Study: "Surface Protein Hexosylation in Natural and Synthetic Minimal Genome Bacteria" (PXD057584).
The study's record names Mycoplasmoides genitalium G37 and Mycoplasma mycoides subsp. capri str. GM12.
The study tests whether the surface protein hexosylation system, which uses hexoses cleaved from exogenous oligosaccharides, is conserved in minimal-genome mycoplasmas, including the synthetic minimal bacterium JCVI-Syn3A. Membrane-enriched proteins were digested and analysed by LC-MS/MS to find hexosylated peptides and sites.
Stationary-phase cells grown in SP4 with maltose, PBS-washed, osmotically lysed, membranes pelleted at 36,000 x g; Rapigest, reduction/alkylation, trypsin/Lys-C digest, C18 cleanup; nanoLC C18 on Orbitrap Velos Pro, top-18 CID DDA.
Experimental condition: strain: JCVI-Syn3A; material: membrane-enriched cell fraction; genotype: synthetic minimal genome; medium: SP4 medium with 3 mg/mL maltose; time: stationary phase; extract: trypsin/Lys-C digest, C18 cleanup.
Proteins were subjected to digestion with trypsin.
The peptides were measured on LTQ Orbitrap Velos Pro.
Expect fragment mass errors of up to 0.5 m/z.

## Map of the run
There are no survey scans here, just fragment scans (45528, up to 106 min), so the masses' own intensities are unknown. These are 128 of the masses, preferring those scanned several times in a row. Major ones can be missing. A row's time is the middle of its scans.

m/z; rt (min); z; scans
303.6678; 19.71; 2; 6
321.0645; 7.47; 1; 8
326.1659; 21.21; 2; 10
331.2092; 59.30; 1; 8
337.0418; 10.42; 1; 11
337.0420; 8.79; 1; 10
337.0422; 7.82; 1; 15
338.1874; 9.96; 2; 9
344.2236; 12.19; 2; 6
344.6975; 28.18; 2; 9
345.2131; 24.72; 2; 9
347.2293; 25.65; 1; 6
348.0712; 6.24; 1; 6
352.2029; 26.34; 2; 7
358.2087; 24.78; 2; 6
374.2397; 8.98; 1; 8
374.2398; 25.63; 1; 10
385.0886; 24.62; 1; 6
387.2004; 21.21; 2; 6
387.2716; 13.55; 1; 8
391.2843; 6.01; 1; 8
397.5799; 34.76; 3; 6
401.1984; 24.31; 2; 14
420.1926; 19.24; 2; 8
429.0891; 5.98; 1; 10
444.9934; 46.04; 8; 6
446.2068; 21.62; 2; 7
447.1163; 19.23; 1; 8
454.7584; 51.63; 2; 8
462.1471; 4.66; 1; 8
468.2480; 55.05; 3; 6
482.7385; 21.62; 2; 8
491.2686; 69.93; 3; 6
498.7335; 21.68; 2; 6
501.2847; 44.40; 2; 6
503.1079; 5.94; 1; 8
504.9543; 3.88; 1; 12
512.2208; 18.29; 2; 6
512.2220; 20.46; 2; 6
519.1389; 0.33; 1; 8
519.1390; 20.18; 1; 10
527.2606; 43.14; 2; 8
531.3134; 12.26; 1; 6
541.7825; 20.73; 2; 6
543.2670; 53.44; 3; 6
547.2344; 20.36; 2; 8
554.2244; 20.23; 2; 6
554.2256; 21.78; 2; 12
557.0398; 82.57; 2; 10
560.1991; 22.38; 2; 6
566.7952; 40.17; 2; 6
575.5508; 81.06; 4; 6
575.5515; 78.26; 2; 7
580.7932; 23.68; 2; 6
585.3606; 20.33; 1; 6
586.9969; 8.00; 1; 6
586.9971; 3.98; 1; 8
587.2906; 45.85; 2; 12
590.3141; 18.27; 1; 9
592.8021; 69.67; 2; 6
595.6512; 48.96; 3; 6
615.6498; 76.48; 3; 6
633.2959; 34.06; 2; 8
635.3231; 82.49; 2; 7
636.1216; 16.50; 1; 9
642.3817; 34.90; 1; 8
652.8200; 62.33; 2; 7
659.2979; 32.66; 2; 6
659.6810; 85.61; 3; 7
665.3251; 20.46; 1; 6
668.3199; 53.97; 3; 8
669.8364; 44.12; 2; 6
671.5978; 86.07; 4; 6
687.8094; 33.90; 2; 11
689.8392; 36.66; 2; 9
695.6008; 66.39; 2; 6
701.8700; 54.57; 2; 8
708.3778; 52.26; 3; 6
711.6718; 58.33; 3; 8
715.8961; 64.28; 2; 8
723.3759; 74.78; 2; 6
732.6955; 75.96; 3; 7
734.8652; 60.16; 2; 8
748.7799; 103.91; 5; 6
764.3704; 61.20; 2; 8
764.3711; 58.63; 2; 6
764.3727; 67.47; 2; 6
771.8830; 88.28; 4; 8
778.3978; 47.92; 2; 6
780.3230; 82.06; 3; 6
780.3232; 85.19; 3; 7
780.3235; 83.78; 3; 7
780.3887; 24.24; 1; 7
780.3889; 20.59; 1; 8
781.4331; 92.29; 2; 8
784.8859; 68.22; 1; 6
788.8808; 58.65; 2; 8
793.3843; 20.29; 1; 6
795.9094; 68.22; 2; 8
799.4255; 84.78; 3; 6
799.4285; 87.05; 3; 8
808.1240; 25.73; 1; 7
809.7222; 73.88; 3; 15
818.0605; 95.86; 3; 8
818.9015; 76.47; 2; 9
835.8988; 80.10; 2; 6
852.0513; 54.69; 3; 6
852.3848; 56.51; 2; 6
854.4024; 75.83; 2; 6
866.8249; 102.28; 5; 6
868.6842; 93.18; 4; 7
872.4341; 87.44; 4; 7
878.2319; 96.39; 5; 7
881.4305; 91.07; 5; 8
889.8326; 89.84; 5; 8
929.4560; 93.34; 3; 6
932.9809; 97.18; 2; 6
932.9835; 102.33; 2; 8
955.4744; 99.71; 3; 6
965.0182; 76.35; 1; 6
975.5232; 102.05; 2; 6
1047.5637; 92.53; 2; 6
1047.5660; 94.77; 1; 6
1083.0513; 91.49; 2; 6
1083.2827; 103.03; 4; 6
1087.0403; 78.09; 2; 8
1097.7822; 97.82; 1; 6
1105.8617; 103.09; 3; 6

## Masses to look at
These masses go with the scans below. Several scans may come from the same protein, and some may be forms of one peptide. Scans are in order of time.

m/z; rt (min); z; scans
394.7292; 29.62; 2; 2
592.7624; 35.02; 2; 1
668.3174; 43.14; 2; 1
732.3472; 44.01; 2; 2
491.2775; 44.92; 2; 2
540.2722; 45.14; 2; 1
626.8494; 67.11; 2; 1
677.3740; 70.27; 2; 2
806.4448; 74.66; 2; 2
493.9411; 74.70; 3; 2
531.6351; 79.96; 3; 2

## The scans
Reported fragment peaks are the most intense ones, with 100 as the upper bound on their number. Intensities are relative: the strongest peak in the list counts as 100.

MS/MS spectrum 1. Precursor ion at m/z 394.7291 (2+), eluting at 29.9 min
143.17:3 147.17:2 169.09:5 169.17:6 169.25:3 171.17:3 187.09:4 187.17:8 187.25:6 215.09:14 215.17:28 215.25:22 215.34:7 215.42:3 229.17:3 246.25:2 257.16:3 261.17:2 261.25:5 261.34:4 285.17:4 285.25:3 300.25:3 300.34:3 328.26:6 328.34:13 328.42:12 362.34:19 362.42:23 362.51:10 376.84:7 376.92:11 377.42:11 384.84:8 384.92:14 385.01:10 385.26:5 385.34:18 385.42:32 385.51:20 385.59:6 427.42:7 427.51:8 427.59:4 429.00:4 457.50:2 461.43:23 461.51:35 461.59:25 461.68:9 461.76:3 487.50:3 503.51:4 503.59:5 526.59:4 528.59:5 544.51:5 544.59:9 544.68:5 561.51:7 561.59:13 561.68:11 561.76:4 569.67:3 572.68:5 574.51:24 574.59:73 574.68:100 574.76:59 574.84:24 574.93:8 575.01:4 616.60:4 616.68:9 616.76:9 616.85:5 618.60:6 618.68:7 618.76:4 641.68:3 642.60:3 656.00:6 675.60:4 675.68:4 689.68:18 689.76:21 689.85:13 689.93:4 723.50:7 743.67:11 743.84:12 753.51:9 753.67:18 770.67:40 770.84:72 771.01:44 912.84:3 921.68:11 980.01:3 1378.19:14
What each peak is: y1+ at 147.17, y2+ at 261.25, y3+ at 362.42, y4+ at 461.51, y5+ at 574.68, y6+ at 689.76, b2+ at 215.17, b3+ at 328.34, b4+ at 427.51, b5+ at 528.59, b6+ at 642.60, a2+ at 187.25, a3+ at 300.34, precursor-H2O++ at 385.42
Best hit: VDIVTNK
Probability: 80%
Protein: UvrABC system protein C (uvrC, Q6MTU8, Mycoplasma mycoides), if the peptide is right

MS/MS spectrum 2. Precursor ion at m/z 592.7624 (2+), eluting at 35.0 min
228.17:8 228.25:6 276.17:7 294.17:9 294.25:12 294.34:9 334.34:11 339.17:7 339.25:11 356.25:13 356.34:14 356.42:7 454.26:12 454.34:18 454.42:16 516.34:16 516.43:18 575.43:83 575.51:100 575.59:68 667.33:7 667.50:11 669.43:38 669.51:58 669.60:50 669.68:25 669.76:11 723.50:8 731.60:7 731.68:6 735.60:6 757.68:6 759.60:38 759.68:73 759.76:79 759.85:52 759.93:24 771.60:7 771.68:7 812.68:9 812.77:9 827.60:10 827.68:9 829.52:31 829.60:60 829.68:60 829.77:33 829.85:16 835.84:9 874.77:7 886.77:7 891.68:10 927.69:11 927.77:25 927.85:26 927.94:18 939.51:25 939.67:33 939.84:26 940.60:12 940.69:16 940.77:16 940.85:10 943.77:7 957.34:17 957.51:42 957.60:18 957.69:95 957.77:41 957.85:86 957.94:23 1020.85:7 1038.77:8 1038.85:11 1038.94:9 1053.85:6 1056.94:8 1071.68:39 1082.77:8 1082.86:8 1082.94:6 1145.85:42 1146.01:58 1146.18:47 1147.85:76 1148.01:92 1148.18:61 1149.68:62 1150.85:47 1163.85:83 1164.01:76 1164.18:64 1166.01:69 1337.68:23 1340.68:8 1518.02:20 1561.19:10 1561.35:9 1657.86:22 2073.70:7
What each peak is: y2+ at 294.34, y3+ at 454.34, y6+ at 669.51, y7+ at 829.68, y8+ at 957.69, y9+ at 1071.68, b2+ at 228.25, b3+ at 356.34, b4+ at 516.43, b7+ at 731.60, b8+ at 891.68, b9+ at 1038.77, y9-H2O+ at 1053.85, b8-NH3+ at 874.77, b9-H2O+ at 1020.85
Best hit: LNQC[+57.0215]SGAC[+57.0215]FK
Probability: 90%
Protein: UvrABC system protein C (uvrC, Q6MTU8, Mycoplasma mycoides)

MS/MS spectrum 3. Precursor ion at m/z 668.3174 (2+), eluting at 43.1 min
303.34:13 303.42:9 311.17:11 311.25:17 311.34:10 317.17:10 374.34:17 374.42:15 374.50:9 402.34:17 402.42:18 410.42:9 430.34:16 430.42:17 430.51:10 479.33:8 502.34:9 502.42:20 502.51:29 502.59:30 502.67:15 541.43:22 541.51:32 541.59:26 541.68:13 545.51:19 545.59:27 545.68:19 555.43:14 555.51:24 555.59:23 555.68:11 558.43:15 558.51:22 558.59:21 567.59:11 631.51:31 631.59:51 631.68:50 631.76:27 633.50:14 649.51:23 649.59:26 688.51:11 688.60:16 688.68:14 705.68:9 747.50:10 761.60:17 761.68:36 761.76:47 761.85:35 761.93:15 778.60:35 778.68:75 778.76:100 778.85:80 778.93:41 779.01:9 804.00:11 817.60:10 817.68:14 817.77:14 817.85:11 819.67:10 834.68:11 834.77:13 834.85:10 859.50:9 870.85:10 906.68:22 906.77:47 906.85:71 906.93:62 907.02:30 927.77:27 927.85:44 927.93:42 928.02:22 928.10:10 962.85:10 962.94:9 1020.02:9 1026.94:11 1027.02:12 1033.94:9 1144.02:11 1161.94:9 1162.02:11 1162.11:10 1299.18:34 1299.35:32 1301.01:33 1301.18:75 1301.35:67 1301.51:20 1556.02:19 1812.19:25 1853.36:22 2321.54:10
What each peak is: y2+ at 303.34, y3+ at 374.34, y4+ at 502.59, y5+ at 631.59, y6+ at 778.76, y7+ at 906.85, y8+ at 1020.02, y9++ at 567.59, b4+ at 430.42, b5+ at 558.51, b6+ at 705.68, b7+ at 834.77, b8+ at 962.85, b9+ at 1033.94, b10+ at 1161.94, y6-NH3+ at 761.60, b5-NH3+ at 541.51, b6-NH3+ at 688.60, b7-NH3+ at 817.68, a4+ at 402.42
Best hit: SDNLQFEQAQR
Probability: 90%
Protein: UvrABC system protein C (uvrC, Q6MTU8, Mycoplasma mycoides)

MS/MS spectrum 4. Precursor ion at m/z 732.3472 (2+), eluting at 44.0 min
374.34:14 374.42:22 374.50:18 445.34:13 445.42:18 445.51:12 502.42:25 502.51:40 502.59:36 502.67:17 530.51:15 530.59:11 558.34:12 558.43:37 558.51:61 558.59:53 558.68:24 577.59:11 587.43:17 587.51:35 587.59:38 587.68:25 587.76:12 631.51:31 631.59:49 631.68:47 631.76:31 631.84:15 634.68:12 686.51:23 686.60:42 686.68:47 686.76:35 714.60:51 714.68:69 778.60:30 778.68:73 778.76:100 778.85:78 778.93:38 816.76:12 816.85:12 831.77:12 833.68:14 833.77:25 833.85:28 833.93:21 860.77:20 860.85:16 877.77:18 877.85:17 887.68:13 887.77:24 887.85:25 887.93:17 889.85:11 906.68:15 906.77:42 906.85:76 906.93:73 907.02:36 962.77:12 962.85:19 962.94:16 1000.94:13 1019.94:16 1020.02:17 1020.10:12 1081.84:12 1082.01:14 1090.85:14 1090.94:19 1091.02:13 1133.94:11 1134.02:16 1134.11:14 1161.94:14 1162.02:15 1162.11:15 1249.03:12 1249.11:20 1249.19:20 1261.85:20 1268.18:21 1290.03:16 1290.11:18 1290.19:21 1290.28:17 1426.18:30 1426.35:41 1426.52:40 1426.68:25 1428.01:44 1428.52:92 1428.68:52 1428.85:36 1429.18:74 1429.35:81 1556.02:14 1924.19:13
What each peak is: y3+ at 374.42, y4+ at 502.51, y5+ at 631.59, y6+ at 778.76, y7+ at 906.85, y8+ at 1020.02, y9+ at 1134.02, y10+ at 1249.03, b4+ at 445.42, b5+ at 558.51, b6+ at 686.68, b7+ at 833.85, b8+ at 962.85, b9+ at 1090.94, b10+ at 1161.94, b11+ at 1290.03, b7-NH3+ at 816.76, a5+ at 530.51
Best hit: [+57.0215]-ASDNLQFEQAQR
Probability: 40%
Protein: UvrABC system protein C (uvrC, Q6MTU8, Mycoplasma mycoides), if the peptide is right

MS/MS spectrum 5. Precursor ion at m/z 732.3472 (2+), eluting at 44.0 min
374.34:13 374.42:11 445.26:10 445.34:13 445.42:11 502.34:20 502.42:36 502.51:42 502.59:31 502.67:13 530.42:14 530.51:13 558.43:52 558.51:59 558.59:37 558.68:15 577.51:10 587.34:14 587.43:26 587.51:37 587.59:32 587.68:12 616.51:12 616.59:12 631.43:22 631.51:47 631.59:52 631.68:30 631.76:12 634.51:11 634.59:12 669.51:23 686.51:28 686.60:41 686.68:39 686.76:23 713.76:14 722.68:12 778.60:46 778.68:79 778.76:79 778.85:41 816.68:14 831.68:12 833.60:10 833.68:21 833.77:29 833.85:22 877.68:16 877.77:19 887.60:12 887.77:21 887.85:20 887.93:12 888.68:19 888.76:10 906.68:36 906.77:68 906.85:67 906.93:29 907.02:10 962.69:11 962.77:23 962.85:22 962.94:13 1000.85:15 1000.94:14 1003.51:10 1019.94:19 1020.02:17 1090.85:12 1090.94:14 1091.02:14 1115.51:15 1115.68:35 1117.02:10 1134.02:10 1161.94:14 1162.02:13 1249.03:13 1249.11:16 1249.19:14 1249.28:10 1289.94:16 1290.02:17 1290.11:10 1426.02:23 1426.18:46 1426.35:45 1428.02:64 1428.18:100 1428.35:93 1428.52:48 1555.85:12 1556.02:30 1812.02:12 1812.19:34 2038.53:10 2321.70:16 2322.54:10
What each peak is: y3+ at 374.34, y4+ at 502.51, y5+ at 631.59, y6+ at 778.76, y7+ at 906.77, y8+ at 1019.94, y9+ at 1134.02, y10+ at 1249.03, b4+ at 445.34, b5+ at 558.51, b6+ at 686.60, b7+ at 833.77, b8+ at 962.77, b9+ at 1090.94, b10+ at 1161.94, b11+ at 1290.02, b6-NH3+ at 669.51, b7-NH3+ at 816.68, a5+ at 530.42
Best hit: [+57.0215]-ASDNLQFEQAQR
Probability: 35%
Protein: UvrABC system protein C (uvrC, Q6MTU8, Mycoplasma mycoides), if the peptide is right

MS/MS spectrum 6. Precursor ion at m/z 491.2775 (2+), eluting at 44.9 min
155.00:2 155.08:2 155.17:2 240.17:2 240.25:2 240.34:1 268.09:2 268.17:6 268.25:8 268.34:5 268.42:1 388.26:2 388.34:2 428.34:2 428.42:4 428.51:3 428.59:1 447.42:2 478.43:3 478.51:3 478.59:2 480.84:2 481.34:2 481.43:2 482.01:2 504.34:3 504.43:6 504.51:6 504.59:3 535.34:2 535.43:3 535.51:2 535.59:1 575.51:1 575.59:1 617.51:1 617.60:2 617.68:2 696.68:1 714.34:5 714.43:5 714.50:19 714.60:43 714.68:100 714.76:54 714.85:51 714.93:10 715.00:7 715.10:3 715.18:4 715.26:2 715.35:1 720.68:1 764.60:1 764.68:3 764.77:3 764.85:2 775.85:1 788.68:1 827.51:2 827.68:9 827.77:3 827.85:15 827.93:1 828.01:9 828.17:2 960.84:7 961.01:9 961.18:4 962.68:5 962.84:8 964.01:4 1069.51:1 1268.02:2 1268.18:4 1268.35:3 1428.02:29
What each peak is: y4+ at 447.42, y5+ at 504.51, y6+ at 617.60, y7+ at 714.68, y8+ at 827.85, b2+ at 155.08, b3+ at 268.25, b5+ at 478.51, b6+ at 535.43
Best hit: GPLPIGSNAR
Probability: 55%
Protein: UvrABC system protein C (uvrC, Q6MTU8, Mycoplasma mycoides), if the peptide is right

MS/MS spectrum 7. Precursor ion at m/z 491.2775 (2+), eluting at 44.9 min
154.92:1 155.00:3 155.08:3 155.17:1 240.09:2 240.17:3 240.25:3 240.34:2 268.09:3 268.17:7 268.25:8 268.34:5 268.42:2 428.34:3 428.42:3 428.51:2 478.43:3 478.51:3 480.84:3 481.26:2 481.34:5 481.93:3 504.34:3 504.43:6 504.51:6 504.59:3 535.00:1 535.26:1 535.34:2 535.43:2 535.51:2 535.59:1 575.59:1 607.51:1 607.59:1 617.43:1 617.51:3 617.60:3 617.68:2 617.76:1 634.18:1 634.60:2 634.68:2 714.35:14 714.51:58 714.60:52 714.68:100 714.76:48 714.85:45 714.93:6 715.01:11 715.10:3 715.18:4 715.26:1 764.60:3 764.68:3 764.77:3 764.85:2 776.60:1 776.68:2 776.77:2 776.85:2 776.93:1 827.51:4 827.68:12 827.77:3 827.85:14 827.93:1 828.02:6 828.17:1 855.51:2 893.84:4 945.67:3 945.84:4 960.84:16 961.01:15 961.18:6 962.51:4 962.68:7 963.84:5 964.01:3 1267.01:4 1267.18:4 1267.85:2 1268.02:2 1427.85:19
What each peak is: y5+ at 504.43, y6+ at 617.60, y7+ at 714.68, y8+ at 827.85, b2+ at 155.08, b3+ at 268.25, b5+ at 478.43, b6+ at 535.43, a3+ at 240.25
Best hit: GPLPIGSNAR
Probability: 35%
Protein: UvrABC system protein C (uvrC, Q6MTU8, Mycoplasma mycoides), if the peptide is right

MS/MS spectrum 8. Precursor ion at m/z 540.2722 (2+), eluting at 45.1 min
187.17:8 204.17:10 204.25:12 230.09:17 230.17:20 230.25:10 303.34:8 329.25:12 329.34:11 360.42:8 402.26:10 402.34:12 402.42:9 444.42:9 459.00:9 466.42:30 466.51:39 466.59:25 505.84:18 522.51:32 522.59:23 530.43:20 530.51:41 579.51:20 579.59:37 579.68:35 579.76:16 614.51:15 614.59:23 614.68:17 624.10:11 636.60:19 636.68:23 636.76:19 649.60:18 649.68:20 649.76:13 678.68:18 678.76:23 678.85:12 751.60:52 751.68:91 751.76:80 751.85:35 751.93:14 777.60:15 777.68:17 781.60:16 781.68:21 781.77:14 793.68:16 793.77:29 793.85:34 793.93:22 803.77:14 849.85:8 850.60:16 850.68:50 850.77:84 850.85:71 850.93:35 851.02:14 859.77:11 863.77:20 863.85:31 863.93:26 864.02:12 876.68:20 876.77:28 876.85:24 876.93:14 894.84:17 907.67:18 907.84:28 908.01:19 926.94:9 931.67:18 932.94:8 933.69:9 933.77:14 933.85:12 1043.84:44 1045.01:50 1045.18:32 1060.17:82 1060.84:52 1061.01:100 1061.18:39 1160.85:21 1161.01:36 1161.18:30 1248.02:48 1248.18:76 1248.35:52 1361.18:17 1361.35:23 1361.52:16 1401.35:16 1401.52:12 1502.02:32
What each peak is: y2+ at 204.25, y3+ at 303.34, y4+ at 466.51, y5+ at 579.59, y6+ at 678.76, y7+ at 793.85, y8+ at 907.84, b3+ at 402.34, b5+ at 614.59, b6+ at 777.68, b7+ at 876.77, b8+ at 933.77
Best hit: [+57.0215]-DNDVIYVGK
Probability: 30%
Close rivals: DND[+57.0215]VIYVGK (5%)
The site of the modification is ambiguous.
Protein: UvrABC system protein C (uvrC, Q6MTU8, Mycoplasma mycoides), if the peptide is right

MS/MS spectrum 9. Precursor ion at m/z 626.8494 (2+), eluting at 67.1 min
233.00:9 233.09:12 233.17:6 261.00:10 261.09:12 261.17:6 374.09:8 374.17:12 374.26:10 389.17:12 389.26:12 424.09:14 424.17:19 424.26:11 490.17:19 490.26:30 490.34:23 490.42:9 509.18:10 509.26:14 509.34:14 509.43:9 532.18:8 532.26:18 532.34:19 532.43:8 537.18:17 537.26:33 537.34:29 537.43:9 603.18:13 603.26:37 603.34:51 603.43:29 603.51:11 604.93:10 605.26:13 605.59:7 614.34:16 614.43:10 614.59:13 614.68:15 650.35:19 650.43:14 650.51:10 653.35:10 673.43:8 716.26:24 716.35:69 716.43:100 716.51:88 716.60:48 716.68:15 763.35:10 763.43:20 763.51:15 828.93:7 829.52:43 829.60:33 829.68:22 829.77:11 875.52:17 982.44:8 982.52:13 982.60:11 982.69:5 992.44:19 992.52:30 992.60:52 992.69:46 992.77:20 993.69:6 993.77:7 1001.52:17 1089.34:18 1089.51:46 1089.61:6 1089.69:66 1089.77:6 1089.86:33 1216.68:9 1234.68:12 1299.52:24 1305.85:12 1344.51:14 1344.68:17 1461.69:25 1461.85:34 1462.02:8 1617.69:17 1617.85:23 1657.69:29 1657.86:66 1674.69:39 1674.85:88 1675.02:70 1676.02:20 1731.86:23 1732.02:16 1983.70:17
What each peak is: y3+ at 389.26, y4+ at 490.26, y5+ at 603.34, y6+ at 716.43, y7+ at 829.52, y8+ at 992.60, y9+ at 1089.69, b2+ at 261.09, b3+ at 424.17, b4+ at 537.26, b5+ at 650.35, b6+ at 763.43, a2+ at 233.09, a4+ at 509.26
Best hit: YPYIIITNQK
Probability: 90%
Protein: UvrABC system protein C (uvrC, Q6MTU8, Mycoplasma mycoides)

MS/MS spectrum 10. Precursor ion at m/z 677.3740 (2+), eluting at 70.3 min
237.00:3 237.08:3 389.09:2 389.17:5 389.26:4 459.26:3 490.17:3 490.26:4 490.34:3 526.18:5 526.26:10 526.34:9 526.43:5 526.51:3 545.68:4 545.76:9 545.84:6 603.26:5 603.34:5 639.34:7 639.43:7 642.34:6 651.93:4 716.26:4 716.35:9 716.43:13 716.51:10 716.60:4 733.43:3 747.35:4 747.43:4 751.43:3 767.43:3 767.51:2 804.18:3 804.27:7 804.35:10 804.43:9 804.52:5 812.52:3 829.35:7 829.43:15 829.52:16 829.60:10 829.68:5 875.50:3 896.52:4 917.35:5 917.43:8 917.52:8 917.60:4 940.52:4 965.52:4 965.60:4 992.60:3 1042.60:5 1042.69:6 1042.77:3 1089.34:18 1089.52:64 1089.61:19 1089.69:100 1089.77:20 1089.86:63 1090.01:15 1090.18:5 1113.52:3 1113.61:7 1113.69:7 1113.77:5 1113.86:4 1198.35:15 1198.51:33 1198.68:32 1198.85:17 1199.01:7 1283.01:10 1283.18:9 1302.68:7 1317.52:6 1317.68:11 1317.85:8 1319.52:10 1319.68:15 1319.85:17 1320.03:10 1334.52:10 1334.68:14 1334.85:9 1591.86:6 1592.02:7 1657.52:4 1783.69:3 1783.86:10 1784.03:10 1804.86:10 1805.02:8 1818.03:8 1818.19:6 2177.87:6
Against scan 9, this peptide measures about 101.05 Da heavier. Shared peaks include scan 9's y3+, y4+, y5+, y6+, y7+, y8+ and y9+. Shifted by that mass: scan 9's b5+ to 751.43 (b6+ here).
What each peak is: y3+ at 389.17, y4+ at 490.26, y5+ at 603.34, y6+ at 716.43, y7+ at 829.52, y8+ at 992.60, y9+ at 1089.69, y9++ at 545.76, b6+ at 751.43, b8+ at 965.60, y7-NH3+ at 812.52, b6-H2O+ at 733.43, a2+ at 237.00
Best hit: TYPYIIITNQK
Probability: 90%
Protein: UvrABC system protein C (uvrC, Q6MTU8, Mycoplasma mycoides)

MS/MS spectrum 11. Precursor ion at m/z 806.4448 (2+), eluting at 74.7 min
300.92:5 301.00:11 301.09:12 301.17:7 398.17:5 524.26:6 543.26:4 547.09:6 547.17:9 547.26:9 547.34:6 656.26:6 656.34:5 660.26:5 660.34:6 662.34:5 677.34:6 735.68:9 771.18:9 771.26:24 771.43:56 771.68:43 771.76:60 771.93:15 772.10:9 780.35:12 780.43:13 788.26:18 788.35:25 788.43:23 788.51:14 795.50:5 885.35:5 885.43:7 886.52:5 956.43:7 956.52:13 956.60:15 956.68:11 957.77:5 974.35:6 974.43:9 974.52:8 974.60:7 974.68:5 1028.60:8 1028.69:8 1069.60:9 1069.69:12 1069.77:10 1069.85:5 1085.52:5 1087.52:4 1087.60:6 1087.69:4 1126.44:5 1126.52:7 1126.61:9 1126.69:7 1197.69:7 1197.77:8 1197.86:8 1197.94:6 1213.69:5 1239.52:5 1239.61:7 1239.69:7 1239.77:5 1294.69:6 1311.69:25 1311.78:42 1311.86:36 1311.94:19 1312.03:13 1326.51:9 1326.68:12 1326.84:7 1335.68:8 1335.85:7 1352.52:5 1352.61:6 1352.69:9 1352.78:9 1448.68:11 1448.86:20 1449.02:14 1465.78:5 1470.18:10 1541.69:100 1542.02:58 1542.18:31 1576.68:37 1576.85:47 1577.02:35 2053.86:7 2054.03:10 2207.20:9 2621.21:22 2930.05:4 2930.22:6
What each peak is: y8+ at 956.60, y9+ at 1069.69, y10+ at 1197.77, y11+ at 1311.78, y12+ at 1448.86, b2+ at 301.09, b4+ at 543.26, b5+ at 656.26, b7+ at 885.43, b9+ at 1126.61, b10+ at 1239.69, b11+ at 1352.69, b12+ at 1465.78, y11-NH3+ at 1294.69, b3-NH3+ at 398.17, b11-NH3+ at 1335.68, b7+ iso1 at 886.52
Best hit: YHNQLNDQILLIK
Probability: 90%
Protein: UvrABC system protein C (uvrC, Q6MTU8, Mycoplasma mycoides)

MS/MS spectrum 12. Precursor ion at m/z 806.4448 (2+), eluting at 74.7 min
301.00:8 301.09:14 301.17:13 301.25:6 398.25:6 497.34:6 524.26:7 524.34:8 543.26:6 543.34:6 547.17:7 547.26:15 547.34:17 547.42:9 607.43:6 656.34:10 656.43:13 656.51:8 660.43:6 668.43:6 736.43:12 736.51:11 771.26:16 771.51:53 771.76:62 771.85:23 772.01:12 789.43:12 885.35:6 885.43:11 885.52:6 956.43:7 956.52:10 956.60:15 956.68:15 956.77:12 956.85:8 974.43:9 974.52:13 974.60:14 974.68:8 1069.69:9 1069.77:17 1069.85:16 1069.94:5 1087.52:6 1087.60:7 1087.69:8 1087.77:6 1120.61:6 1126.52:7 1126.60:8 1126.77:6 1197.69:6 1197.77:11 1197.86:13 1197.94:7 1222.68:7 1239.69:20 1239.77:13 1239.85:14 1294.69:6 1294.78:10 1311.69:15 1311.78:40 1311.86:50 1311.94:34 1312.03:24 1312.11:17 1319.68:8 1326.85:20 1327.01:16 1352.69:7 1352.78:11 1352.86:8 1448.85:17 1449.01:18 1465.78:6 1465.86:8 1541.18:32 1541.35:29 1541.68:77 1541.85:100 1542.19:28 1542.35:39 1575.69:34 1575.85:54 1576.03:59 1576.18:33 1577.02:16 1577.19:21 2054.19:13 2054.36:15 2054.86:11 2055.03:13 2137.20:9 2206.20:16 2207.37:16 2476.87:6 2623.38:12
Same precursor as scan 11 and at about the same time. Shared peaks include that scan's b10+, b11+, b12+, y8+, y9+, y10+, y11+ and y12+.
What each peak is: y8+ at 956.60, y9+ at 1069.77, y10+ at 1197.86, y11+ at 1311.86, y12+ at 1449.01, b2+ at 301.09, b4+ at 543.26, b5+ at 656.43, b7+ at 885.43, b9+ at 1126.60, b10+ at 1239.69, b11+ at 1352.78, b12+ at 1465.86, y11-NH3+ at 1294.78, b3-NH3+ at 398.25, b10-NH3+ at 1222.68
Best hit: YHNQLNDQILLIK
Probability: 90%
Protein: UvrABC system protein C (uvrC, Q6MTU8, Mycoplasma mycoides)

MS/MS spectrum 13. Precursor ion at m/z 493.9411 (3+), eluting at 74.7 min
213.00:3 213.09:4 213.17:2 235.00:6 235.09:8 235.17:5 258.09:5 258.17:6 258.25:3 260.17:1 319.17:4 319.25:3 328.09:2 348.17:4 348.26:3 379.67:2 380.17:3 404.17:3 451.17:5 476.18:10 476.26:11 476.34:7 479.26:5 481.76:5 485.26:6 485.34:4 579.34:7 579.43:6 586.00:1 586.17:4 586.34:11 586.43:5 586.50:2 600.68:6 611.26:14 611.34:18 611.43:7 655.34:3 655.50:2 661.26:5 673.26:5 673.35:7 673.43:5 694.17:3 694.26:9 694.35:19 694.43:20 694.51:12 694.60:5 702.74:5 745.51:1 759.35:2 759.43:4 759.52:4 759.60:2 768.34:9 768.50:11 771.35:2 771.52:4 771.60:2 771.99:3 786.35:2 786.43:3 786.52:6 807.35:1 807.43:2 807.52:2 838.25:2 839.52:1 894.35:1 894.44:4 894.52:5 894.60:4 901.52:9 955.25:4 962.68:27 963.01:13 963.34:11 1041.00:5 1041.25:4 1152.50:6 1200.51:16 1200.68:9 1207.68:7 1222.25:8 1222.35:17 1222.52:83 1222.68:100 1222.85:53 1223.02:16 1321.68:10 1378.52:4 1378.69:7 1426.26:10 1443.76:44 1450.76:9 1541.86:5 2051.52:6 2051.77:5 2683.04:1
What each peak is: y3+ at 319.17, y5+ at 579.34, y6+ at 694.43, y7+ at 807.43, y7++ at 404.17, y8+ at 894.52, b4+ at 485.26, b5+ at 586.34, b6+ at 673.35, b7+ at 786.52, b8+ at 901.52, b8++ at 451.17, b6-H2O+ at 655.34, b7-H2O+ at 768.50
Best hit: KDQITSLDFITAK
Probability: 65%
Protein: UvrABC system protein C (uvrC, Q6MTU8, Mycoplasma mycoides), if the peptide is right

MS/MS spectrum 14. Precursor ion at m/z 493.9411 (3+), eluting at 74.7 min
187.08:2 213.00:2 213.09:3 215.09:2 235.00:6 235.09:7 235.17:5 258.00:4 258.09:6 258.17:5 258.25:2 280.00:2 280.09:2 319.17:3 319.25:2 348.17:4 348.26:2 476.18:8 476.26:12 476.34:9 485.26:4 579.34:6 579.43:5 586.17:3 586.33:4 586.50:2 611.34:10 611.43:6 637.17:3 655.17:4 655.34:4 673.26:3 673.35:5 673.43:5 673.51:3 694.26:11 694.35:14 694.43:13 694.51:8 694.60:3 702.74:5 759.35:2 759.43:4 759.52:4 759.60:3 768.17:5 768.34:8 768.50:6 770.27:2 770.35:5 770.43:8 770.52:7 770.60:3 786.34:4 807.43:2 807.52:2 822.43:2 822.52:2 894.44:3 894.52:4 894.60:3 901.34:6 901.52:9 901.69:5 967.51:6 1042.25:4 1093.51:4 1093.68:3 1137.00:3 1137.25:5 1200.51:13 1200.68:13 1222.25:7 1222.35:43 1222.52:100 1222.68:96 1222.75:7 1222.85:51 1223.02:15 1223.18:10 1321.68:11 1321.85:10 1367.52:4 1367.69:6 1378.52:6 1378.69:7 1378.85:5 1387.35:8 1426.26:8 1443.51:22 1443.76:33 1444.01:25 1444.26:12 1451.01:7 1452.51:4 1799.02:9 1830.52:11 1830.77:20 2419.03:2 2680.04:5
What each peak is: y3+ at 319.17, y5+ at 579.34, y6+ at 694.35, y7+ at 807.52, y8+ at 894.52, b4+ at 485.26, b5+ at 586.33, b6+ at 673.35, b7+ at 786.34, b8+ at 901.52, b6-H2O+ at 655.34, b7-H2O+ at 768.34
Best hit: KDQITSLDFITAK
Probability: 65%
Protein: UvrABC system protein C (uvrC, Q6MTU8, Mycoplasma mycoides), if the peptide is right

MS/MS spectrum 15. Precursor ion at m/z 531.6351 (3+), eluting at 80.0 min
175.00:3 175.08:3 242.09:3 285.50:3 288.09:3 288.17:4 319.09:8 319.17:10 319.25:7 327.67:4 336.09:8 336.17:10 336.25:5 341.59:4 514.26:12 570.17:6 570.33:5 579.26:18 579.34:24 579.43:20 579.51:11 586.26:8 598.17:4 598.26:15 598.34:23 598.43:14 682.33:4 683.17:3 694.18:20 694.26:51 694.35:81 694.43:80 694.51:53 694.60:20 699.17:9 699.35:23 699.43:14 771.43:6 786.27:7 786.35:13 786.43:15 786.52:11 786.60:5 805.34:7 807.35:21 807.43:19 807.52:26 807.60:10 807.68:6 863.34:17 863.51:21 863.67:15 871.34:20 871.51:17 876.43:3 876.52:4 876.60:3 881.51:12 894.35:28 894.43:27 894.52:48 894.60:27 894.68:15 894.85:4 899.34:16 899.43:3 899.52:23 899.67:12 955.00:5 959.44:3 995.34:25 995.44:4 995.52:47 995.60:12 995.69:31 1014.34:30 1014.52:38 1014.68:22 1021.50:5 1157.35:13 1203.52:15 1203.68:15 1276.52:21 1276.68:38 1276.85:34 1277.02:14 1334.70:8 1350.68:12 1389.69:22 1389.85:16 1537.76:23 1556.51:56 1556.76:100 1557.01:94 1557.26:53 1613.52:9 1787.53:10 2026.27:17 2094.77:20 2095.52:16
What each peak is: y3+ at 319.17, y5+ at 579.34, y6+ at 694.35, y7+ at 807.52, y8+ at 894.52, y9+ at 995.52, b2+ at 242.09, b5+ at 598.34, b6+ at 699.35, b7+ at 786.43, b8+ at 899.52, b9+ at 1014.52, y8-H2O+ at 876.52, y12-NH3+ at 1334.70, b6-NH3+ at 682.33, b8-H2O+ at 881.51, a5+ at 570.33
Best hit: IKDQITSLDFITAK
Probability: 90%
Protein: UvrABC system protein C (uvrC, Q6MTU8, Mycoplasma mycoides)

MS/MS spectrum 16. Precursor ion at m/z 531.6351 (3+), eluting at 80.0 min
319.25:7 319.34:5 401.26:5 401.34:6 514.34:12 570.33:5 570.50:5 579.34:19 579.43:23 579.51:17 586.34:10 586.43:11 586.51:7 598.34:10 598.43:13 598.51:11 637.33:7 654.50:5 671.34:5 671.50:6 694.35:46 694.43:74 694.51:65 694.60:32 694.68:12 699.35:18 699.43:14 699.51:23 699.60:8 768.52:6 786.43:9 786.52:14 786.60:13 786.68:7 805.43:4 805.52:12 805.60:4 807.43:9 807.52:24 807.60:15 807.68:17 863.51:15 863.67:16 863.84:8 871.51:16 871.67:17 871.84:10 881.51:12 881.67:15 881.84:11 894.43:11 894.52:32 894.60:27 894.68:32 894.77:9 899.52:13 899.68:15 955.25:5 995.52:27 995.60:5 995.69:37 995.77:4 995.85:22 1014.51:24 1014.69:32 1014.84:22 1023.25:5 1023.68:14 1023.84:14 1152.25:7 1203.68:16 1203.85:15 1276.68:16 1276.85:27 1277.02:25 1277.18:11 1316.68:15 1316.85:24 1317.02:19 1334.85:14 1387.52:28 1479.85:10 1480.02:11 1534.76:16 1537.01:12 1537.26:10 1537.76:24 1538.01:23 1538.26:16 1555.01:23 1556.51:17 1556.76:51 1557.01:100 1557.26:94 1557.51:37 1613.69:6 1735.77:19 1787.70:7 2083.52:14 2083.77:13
The same precursor as scan 15 and at about the same time. Shared peaks include that scan's b8+, b9+, y3+, y5+, y6+, y7+, y8+ and y9+.
What each peak is: y3+ at 319.25, y5+ at 579.43, y6+ at 694.43, y7+ at 807.52, y8+ at 894.52, y9+ at 995.69, y13+ at 1480.02, b5+ at 598.43, b6+ at 699.51, b7+ at 786.52, b8+ at 899.68, b9+ at 1014.69, b7-H2O+ at 768.52, b8-H2O+ at 881.67, a5+ at 570.33, a6+ at 671.50
Best hit: IKDQITSLDFITAK
Probability: 90%
Protein: UvrABC system protein C (uvrC, Q6MTU8, Mycoplasma mycoides)

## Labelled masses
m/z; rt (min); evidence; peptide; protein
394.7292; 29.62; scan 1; VDIVTNK (uncertain); uvrC, if the peptide is right
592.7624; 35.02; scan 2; LNQC[+57.0215]SGAC[+57.0215]FK; uvrC
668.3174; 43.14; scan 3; SDNLQFEQAQR; uvrC
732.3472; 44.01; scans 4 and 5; [+57.0215]-ASDNLQFEQAQR (only a guess); uvrC, if the peptide is right
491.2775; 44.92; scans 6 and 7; GPLPIGSNAR (uncertain); uvrC, if the peptide is right
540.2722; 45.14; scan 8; [+57.0215]-DNDVIYVGK (only a guess); uvrC, if the peptide is right
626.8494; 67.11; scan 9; YPYIIITNQK; uvrC
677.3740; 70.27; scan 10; TYPYIIITNQK; uvrC
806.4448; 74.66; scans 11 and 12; YHNQLNDQILLIK; uvrC
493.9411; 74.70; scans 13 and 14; KDQITSLDFITAK (uncertain); uvrC, if the peptide is right
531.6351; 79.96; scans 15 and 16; IKDQITSLDFITAK; uvrC

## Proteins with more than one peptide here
- Scans 2, 3, 9, 10, 11, 12, 15 and 16: 6 peptides of UvrABC system protein C (uvrC, Q6MTU8, Mycoplasma mycoides). These scans cover residues 96-106, 162-171, 208-232 and 525-537 of its 584 residues. Scans 1, 4, 5, 6, 7, 8, 13 and 14 may belong here too.